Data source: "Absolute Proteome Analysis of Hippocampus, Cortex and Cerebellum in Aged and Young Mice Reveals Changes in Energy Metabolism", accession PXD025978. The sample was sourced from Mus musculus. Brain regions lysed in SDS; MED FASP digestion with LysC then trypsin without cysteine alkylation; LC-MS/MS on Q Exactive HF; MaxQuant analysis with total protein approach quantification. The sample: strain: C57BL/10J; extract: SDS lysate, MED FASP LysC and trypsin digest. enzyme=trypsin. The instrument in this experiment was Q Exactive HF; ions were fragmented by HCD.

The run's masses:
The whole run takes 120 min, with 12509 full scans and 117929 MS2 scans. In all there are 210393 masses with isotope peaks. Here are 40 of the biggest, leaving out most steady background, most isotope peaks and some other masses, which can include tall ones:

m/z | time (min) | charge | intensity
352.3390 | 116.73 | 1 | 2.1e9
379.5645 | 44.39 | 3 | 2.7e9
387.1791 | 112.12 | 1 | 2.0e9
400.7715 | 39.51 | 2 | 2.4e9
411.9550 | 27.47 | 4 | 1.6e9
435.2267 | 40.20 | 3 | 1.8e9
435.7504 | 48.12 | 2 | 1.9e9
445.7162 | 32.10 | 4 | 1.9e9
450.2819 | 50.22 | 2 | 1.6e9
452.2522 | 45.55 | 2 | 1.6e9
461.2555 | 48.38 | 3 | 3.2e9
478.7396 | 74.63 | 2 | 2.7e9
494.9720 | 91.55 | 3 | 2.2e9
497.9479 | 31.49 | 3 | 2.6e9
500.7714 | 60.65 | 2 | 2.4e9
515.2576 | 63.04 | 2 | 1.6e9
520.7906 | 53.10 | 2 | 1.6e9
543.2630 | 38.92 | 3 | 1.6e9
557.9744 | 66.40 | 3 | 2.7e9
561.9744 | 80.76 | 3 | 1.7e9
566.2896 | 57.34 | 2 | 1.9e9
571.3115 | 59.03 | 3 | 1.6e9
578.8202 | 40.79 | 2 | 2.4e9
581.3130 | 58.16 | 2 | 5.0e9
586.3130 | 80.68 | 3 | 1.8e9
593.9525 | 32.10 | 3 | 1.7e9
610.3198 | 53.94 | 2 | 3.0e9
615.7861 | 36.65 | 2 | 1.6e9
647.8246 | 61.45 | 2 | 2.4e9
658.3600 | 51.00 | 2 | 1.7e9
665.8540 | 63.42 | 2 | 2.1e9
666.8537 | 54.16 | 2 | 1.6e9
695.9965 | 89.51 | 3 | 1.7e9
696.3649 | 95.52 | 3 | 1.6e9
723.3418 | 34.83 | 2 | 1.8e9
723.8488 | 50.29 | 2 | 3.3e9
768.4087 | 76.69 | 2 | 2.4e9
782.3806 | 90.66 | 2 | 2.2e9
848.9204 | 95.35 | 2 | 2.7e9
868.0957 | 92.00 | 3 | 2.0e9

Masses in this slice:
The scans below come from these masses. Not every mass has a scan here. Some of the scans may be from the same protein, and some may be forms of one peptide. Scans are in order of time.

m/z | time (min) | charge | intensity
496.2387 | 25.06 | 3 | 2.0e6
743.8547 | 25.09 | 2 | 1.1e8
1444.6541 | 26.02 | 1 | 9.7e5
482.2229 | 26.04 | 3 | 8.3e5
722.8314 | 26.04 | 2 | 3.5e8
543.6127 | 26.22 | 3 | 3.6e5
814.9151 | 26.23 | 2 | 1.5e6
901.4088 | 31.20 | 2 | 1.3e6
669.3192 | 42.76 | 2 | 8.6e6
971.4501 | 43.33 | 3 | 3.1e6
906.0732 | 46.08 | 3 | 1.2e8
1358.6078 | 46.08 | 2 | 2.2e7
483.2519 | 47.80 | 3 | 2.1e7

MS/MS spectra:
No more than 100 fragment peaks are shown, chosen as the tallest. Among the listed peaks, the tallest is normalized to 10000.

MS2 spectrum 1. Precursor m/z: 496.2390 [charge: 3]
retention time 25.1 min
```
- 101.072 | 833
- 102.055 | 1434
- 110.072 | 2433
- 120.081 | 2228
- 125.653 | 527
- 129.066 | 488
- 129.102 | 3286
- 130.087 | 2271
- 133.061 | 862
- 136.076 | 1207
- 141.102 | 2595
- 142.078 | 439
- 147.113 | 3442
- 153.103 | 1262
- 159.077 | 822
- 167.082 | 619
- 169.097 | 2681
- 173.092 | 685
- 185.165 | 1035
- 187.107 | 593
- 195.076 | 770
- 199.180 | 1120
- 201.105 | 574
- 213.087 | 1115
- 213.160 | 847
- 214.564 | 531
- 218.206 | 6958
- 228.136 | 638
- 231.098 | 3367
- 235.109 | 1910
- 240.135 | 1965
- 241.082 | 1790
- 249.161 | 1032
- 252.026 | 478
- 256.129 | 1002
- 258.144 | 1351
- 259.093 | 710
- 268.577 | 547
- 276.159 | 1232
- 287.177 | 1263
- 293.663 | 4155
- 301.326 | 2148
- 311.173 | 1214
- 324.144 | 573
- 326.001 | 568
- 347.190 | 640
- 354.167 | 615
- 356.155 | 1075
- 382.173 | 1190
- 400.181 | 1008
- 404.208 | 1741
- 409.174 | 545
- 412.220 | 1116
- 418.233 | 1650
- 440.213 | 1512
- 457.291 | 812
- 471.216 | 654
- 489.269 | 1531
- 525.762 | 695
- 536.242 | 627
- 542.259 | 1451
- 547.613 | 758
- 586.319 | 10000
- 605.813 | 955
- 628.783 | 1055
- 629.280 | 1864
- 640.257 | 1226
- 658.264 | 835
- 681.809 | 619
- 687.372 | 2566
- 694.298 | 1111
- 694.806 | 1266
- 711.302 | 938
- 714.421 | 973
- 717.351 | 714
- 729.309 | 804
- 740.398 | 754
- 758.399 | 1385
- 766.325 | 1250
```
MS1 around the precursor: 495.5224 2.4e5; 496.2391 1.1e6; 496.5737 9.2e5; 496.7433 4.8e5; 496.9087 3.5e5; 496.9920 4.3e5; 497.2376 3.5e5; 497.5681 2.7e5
Annotated peaks: 102.055 a1, 129.102 y1-H2O, 130.087 y1-NH3, 147.113 y1, 201.105 y4-NH3++, 231.098 a2, 240.135 int. PAA, 241.082 b2-H2O, 256.129 int. PAS, 258.144 y2-H2O, 259.093 b2, 276.159 y2, 293.663 y6++, 311.173 int. PAAA, 347.190 y3, 400.181 int. PASGS, 409.174 b4-H2O, 418.233 y4, 440.213 int. PAAAE, 489.269 y5, 586.319 y6, 605.813 y14-H2O++, 640.257 b7-H2O, 658.264 b7, 687.372 y7, 711.302 b8-H2O, 729.309 b8, 740.398 y8-H2O, 758.399 y8
Possible sequences: {"EEPASGSAATPAAAEK": "99%"}

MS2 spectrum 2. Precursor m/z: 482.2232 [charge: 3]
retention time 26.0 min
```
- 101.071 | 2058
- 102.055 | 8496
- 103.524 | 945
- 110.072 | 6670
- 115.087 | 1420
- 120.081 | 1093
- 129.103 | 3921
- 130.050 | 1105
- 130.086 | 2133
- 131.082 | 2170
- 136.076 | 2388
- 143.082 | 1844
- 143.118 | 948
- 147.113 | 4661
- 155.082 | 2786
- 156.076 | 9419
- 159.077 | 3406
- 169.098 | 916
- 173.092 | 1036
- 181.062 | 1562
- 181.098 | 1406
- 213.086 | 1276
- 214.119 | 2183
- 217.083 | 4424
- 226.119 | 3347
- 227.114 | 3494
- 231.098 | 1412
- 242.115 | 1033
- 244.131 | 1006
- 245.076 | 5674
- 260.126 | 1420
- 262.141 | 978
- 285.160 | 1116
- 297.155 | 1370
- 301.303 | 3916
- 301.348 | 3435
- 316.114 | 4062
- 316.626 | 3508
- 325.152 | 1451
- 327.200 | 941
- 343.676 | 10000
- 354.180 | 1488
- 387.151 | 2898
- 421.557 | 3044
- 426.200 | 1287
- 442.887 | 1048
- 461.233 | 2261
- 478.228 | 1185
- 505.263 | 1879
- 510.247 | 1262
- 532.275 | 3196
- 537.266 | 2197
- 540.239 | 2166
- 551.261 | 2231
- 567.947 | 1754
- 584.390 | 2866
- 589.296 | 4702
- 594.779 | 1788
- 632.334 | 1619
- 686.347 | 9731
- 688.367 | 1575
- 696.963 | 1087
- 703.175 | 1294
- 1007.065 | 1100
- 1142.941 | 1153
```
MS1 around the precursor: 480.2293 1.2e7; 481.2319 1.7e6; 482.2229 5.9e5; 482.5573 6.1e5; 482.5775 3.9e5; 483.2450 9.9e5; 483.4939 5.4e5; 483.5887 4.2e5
Annotated peaks: 102.055 imm(E), 129.103 y1-H2O, 130.086 y1-NH3, 147.113 y1, 214.119 int. AAA, 217.083 a2, 226.119 int. PGA, 244.131 y2-H2O, 245.076 b2, 262.141 y2, 316.114 b3, 343.676 y8++, 354.180 int. PGAGA, 387.151 b4, 461.233 y5, 532.275 y6, 589.296 y7, 686.347 y8
Possible sequences: {"DEAAAATEPGAGAADK": "99%"}

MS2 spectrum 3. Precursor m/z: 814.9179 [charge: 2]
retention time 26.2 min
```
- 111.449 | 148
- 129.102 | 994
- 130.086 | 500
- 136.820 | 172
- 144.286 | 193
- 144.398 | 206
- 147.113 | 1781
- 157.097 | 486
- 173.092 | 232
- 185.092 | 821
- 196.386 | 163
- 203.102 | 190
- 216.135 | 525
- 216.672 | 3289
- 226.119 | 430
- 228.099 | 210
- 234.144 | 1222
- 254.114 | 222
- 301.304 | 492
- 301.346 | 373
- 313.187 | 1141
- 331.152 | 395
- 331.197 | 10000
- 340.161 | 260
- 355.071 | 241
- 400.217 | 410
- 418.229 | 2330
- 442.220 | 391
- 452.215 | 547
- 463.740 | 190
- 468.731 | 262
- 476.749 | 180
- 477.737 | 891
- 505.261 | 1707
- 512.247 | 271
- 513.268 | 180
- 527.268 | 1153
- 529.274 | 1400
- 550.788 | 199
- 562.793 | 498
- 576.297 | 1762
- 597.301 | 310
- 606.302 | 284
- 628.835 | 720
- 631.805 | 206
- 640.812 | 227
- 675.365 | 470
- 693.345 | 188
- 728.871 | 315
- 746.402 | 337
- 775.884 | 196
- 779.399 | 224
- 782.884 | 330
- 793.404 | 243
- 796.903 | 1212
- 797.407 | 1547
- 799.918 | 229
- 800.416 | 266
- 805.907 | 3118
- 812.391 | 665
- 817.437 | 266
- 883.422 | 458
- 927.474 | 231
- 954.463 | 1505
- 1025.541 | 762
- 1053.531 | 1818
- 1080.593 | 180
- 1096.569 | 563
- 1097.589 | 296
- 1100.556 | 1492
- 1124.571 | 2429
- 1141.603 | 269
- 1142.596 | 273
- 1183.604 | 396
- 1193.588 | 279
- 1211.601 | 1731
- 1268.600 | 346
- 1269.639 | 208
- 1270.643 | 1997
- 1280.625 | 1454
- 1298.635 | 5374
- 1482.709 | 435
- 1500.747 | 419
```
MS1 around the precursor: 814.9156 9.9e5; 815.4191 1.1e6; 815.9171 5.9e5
Annotated peaks: 129.102 y1-H2O, 130.086 y1-NH3, 147.113 y1, 157.097 int. SP-CO, 173.092 b2, 185.092 int. SP, 216.135 a3, 226.119 b3-H2O, 234.144 y2, 313.187 y3-H2O, 331.197 y3, 400.217 y4-H2O, 418.229 y4, 442.220 b9++, 468.731 b10-H2O++, 477.737 b10++, 505.261 y5, 512.247 b5-NH3, 527.268 b11++, 529.274 b5, 550.788 y12++, 562.793 b12++, 576.297 y6, 597.301 b13-H2O++, 606.302 b13++, 628.835 y13++, 640.812 b14-H2O++, 675.365 y7, 693.345 y14++, 728.871 y15++, 746.402 y8, 779.399 y16++, 800.416 y9-NH3, 805.907 parent-H2O++, 812.391 b8, 817.437 y9, 883.422 b9, 954.463 b10, 1025.541 a11, 1053.531 b11, 1096.569 a12, 1100.556 y12, 1124.571 b12, 1183.604 a13, 1193.588 b13-H2O, 1211.601 b13, 1270.643 a14, 1280.625 b14-H2O, 1298.635 b14, 1482.709 b16
Possible sequences: {"ATAERPGEAAVASSPSK": "99%"}

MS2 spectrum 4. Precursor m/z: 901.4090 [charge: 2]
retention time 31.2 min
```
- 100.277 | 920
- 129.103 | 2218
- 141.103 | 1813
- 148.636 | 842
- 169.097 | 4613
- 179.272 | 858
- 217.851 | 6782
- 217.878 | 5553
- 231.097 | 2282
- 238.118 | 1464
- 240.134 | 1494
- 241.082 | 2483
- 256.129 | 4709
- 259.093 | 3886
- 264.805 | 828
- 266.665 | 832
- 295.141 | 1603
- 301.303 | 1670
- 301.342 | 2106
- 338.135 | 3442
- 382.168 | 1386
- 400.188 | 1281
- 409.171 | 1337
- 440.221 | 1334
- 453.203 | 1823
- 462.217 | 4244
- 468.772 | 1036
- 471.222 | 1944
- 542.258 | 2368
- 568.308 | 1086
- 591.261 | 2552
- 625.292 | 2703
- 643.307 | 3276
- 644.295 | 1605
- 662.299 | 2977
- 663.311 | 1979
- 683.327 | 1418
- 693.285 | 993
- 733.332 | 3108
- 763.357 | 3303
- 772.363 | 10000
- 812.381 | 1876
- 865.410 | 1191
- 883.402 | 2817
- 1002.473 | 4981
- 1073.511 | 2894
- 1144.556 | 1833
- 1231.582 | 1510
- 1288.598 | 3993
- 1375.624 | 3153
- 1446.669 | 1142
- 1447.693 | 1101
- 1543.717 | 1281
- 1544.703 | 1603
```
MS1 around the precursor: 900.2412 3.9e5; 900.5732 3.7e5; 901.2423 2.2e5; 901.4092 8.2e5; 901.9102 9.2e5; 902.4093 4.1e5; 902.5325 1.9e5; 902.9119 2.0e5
Relative to scan 1, this peptide measures about 315.11 Da heavier. Recurring here: that scan's b2. Moved by the same mass: that scan's y1 to 462.217 (y4 here), y2 to 591.261 (y5 here), y3 to 662.299 (y6 here), y4 to 733.332 (y7 here), y7 to 1002.473 (y10 here).
Annotated peaks: 141.103 int. PA-CO, 169.097 int. PA, 231.097 a2, 238.118 int. PAS-H2O, 240.134 int. PAA, 241.082 b2-H2O, 256.129 int. PAS, 259.093 b2, 338.135 b3-H2O, 409.171 b4-H2O, 462.217 y4, 471.222 int. PASGSA, 568.308 int. PAAAEK, 591.261 y5, 644.295 y6-H2O, 662.299 y6, 733.332 y7, 763.357 y17-H2O++, 772.363 y17++, 883.402 y9-H2O, 1002.473 y10, 1073.511 y11, 1144.556 y12, 1231.582 y13, 1288.598 y14, 1375.624 y15, 1446.669 y16, 1543.717 y17
Possible sequences: {"EEPASGSAATPAAAEKDEA": "99%"}

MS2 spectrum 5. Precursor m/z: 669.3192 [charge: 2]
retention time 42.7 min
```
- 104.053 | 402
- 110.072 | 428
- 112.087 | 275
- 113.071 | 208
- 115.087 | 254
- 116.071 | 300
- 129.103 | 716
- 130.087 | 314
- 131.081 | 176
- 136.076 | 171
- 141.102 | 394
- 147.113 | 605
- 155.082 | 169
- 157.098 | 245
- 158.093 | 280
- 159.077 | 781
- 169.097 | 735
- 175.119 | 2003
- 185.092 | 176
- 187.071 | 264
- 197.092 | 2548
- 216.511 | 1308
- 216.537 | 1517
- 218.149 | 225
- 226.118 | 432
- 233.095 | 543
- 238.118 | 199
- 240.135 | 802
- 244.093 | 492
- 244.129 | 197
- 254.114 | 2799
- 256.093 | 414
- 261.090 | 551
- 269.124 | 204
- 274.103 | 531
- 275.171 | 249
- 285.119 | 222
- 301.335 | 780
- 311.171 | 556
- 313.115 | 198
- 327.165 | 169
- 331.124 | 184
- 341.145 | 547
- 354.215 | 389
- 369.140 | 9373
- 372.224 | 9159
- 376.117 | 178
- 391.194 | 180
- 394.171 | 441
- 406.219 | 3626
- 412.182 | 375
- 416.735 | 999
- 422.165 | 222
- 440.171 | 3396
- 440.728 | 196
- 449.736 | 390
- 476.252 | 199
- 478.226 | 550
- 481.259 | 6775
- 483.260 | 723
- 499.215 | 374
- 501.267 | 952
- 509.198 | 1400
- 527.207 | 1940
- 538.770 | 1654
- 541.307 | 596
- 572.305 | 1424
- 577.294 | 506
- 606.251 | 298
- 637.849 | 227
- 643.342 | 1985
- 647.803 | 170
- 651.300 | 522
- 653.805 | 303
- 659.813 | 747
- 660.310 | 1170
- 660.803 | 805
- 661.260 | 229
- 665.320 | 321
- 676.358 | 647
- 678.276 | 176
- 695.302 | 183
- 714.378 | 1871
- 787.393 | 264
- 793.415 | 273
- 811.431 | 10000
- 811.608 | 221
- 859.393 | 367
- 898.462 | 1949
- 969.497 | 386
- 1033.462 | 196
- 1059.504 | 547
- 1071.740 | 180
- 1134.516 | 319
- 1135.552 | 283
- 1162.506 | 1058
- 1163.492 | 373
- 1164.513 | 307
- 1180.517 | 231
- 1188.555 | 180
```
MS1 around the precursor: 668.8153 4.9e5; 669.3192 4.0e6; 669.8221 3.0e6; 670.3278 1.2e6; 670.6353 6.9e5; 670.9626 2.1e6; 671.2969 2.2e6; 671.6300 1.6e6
Annotated peaks: 129.103 y1-H2O, 130.087 y1-NH3, 131.081 int. AS-CO, 147.113 y1, 155.082 int. PG, 157.098 int. SP-CO, 159.077 int. AS, 169.097 a2, 185.092 int. SP, 187.071 int. DA, 197.092 b2, 218.149 y2, 226.118 a3, 240.135 int. PAA, 244.093 int. GDA, 254.114 b3, 256.093 int. DAS-H2O, 274.103 int. DAS, 275.171 y3, 311.171 int. PAAA, 327.165 int. ASPA, 331.124 int. GDAS, 341.145 a4, 354.215 y4-H2O, 369.140 b4, 372.224 y4, 406.219 y9++, 422.165 b5-H2O, 440.728 y10-H2O++, 449.736 y10++, 476.252 y11-H2O++, 483.260 y5-H2O, 499.215 a6, 501.267 y5, 509.198 b6-H2O, 527.207 b6, 572.305 y6, 606.251 b7-H2O, 643.342 y7, 660.310 parent-H2O++, 660.803 parent-NH3++, 678.276 b8-NH3, 695.302 b8, 714.378 y8, 793.415 y9-H2O, 811.431 y9, 898.462 y10, 969.497 y11
Possible sequences: {"VN[Ammonia-loss]GDASPAAAEPGAK": "75%"}

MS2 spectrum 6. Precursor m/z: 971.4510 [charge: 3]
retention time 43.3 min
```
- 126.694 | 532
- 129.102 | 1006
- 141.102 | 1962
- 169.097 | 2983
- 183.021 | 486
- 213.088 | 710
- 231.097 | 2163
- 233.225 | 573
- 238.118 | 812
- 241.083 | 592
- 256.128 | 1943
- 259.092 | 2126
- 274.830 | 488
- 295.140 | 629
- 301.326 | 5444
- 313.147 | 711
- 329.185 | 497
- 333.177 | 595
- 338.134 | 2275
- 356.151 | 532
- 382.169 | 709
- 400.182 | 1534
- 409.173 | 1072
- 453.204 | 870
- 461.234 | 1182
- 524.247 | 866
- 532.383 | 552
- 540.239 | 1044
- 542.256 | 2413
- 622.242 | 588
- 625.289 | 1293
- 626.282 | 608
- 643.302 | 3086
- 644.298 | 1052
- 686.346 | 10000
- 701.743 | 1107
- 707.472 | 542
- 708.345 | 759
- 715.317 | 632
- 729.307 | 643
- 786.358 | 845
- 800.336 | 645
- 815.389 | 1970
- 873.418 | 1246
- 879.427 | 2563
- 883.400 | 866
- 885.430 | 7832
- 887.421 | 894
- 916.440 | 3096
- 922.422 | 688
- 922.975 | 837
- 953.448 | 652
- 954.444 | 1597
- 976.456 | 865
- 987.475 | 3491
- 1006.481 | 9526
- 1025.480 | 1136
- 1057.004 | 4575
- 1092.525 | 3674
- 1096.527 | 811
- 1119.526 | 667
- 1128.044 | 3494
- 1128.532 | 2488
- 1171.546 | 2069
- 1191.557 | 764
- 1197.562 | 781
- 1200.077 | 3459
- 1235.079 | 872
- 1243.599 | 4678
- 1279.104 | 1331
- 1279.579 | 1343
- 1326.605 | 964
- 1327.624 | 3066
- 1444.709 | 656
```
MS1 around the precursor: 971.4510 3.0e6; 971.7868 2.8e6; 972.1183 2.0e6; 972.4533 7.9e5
Relative to scan 1, the neutral mass is about 1425.64 Da heavier. The peaks in common include scan 1's b2 and b8. Shifted by that mass, divided by the ion's charge: that scan's y6++ to 1006.481 (y22++ here).
Annotated peaks: 129.102 y1-H2O, 141.102 int. PA-CO, 169.097 int. PA, 231.097 a2, 238.118 int. PAS-H2O, 241.083 b2-H2O, 256.128 int. PAS, 259.092 b2, 333.177 y3, 338.134 b3-H2O, 400.182 int. PASGS, 409.173 b4-H2O, 461.234 y5, 686.346 y8, 729.307 b8, 800.336 b9, 815.389 y9, 883.400 b19-H2O++, 916.440 y10, 954.444 b21-H2O++, 987.475 y11, 1006.481 y22++, 1057.004 y23++, 1092.525 y24++, 1119.526 y25-NH3++, 1128.044 y25++, 1171.546 y26++, 1191.557 y27-NH3++, 1200.077 y27++, 1235.079 y28-NH3++, 1243.599 y28++, 1279.104 y29++, 1327.624 y30++
Possible sequences: {"EEPASGSAATPAAAEKDEAAAATEPGAGAADK": "99%"}

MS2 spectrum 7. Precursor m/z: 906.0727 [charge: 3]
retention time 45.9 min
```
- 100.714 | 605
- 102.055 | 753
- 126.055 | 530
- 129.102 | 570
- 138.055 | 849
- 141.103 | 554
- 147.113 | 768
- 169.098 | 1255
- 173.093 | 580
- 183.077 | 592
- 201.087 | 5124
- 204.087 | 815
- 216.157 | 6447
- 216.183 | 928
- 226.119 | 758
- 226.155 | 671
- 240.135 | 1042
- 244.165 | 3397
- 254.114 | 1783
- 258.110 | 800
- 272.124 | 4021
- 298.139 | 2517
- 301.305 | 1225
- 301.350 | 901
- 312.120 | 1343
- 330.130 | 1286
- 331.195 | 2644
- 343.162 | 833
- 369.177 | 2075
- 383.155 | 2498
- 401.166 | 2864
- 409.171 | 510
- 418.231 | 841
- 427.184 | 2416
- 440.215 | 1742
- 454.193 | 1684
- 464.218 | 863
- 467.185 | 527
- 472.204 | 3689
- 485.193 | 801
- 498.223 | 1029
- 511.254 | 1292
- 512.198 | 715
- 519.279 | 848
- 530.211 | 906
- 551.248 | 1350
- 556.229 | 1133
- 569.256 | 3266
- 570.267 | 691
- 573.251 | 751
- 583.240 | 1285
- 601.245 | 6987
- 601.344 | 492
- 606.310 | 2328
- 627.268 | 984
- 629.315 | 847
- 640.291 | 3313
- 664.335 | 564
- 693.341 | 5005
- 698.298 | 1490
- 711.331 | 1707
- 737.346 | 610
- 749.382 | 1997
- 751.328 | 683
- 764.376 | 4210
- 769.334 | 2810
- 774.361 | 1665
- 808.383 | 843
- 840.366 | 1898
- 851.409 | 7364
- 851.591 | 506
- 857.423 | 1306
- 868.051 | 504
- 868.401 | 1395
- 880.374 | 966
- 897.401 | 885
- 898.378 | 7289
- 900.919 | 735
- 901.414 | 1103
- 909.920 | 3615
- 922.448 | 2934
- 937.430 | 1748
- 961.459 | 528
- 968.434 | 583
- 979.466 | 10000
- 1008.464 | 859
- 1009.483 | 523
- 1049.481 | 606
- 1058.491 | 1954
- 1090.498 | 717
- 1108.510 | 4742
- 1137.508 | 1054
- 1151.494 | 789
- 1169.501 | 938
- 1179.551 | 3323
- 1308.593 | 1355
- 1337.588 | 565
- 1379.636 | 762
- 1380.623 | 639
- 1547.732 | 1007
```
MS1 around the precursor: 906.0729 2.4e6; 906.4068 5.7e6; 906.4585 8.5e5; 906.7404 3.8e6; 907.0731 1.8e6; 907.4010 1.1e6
Annotated peaks: 102.055 a1, 129.102 y1-H2O, 141.103 int. PA-CO, 147.113 y1, 169.098 int. PA, 173.093 a2, 183.077 b2-H2O, 201.087 b2, 226.155 y2-H2O, 240.135 int. PAA, 244.165 y2, 254.114 b3-H2O, 258.110 int. AEG, 272.124 b3, 298.139 int. AEP, 312.120 int. EAE-H2O, 330.130 int. EAE, 331.195 y3, 343.162 int. AAEA, 369.177 int. AEPA, 383.155 b4-H2O, 401.166 b4, 418.231 y4, 427.184 int. EAEP, 440.215 int. PSSPA, 454.193 b5-H2O, 472.204 b5, 511.254 int. PSSPAA, 519.279 y5, 569.256 int. PAEPSS, 573.251 a6, 583.240 b6-H2O, 601.245 b6, 606.310 y6, 693.341 y7, 698.298 b7, 751.328 b8-H2O, 764.376 y8, 769.334 b8, 774.361 y17++, 851.409 y9, 880.374 b9-H2O, 898.378 b9, 900.919 y20-H2O++, 901.414 y20-NH3++, 909.920 y20++, 922.448 y10, 961.459 y11-H2O, 979.466 y11, 1049.481 y23-H2O++, 1058.491 y23++, 1090.498 y12-H2O, 1108.510 y12, 1151.494 b12-H2O, 1169.501 b12, 1179.551 y13, 1308.593 y14, 1337.588 b14, 1379.636 y15, 1547.732 y17
Possible sequences: {"EAAEAEPAEPSSPAAEAEGASASSTSSPK": "99%"}

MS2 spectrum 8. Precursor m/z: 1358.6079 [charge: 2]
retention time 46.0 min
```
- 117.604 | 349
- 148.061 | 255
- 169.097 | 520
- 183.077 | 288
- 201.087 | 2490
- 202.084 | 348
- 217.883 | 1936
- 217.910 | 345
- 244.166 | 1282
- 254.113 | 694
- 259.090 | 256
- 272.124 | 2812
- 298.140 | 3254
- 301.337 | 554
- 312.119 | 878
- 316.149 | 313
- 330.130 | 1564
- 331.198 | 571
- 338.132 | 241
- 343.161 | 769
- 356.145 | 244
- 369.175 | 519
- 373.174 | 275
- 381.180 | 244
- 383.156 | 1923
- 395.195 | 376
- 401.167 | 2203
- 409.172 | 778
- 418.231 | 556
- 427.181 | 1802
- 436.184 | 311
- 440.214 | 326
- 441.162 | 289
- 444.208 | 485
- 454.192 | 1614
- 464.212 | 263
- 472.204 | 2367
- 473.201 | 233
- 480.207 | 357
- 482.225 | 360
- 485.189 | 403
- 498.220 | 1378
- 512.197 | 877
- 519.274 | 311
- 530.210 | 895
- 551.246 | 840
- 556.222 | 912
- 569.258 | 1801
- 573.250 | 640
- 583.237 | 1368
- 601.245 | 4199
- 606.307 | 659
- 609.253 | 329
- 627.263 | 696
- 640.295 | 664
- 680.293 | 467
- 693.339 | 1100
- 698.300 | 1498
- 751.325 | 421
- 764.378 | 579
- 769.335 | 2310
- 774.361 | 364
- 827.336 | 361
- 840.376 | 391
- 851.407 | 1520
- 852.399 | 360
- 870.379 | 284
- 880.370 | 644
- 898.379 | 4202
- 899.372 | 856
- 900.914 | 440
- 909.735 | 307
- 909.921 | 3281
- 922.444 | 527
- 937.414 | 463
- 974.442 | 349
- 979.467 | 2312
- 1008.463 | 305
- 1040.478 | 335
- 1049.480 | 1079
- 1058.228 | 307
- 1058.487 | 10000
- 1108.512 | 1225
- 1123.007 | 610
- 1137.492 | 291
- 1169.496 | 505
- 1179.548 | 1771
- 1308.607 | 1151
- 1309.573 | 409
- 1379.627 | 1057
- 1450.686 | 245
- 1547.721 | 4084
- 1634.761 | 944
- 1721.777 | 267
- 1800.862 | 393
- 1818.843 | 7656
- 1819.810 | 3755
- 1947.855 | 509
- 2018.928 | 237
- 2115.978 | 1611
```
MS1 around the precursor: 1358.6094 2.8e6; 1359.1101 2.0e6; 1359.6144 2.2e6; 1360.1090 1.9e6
The same neutral mass as scan 7, at another charge and at about the same time. Recurring here: scan 7's y11, y12, y13, y15, y17, y17++, y20++ and y23++.
Annotated peaks: 169.097 int. PA, 183.077 b2-H2O, 201.087 b2, 244.166 y2, 254.113 b3-H2O, 272.124 b3, 298.140 int. AEP, 312.119 int. EAE-H2O, 330.130 int. EAE, 331.198 y3, 343.161 int. AAEA, 369.175 int. AEPA, 373.174 a4, 383.156 b4-H2O, 395.195 int. PAEP, 401.167 b4, 418.231 y4, 427.181 int. EAEP, 440.214 int. PSSPA, 444.208 a5, 454.192 b5-H2O, 472.204 b5, 482.225 int. PAEPS, 519.274 y5, 569.258 int. PAEPSS, 573.250 a6, 583.237 b6-H2O, 601.245 b6, 606.307 y6, 680.293 b7-H2O, 693.339 y7, 698.300 b7, 751.325 b8-H2O, 764.378 y8, 769.335 b8, 774.361 y17++, 851.407 y9, 852.399 y19-H2O++, 870.379 a9, 880.370 b9-H2O, 898.379 b9, 900.914 y20-H2O++, 909.921 y20++, 922.444 y10, 974.442 y21++, 979.467 y11, 1049.480 y23-H2O++, 1058.487 y23++, 1108.512 y12, 1123.007 y24++, 1169.496 b12, 1179.548 y13, 1379.627 y15, 1547.721 y17, 1634.761 y18, 1721.777 y19, 1818.843 y20, 2018.928 y22, 2115.978 y23
Possible sequences: {"EAAEAEPAEPSSPAAEAEGASASSTSSPK": "99%"}

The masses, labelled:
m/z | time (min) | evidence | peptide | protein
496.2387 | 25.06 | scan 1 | EEPASGSAATPAAAEK | Marcks
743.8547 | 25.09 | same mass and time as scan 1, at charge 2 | EEPASGSAATPAAAEK | Marcks
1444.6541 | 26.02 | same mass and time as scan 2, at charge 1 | DEAAAATEPGAGAADK | Marcks
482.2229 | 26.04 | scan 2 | DEAAAATEPGAGAADK | Marcks
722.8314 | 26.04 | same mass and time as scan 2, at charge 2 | DEAAAATEPGAGAADK | Marcks
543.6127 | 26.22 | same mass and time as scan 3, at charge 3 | ATAERPGEAAVASSPSK | Marcks
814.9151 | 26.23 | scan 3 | ATAERPGEAAVASSPSK | Marcks
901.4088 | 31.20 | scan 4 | EEPASGSAATPAAAEKDEA | Marcks
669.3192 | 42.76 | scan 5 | VN[Ammonia-loss]GDASPAAAEPGAK (uncertain) | Marcks, if the peptide is right
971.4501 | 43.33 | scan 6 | EEPASGSAATPAAAEKDEAAAATEPGAGAADK | Marcks
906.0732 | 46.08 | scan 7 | EAAEAEPAEPSSPAAEAEGASASSTSSPK | Marcks
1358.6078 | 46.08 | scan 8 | EAAEAEPAEPSSPAAEAEGASASSTSSPK | Marcks
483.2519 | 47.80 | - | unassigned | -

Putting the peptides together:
- Scans 1, 2, 3, 4, 6, 7 and 8: 6 peptides of Myristoylated alanine-rich C-kinase substrate (Marcks, P26645). These scans cover residues 14-30 and 70-130 of its 309 residues. Scan 5 may belong here too.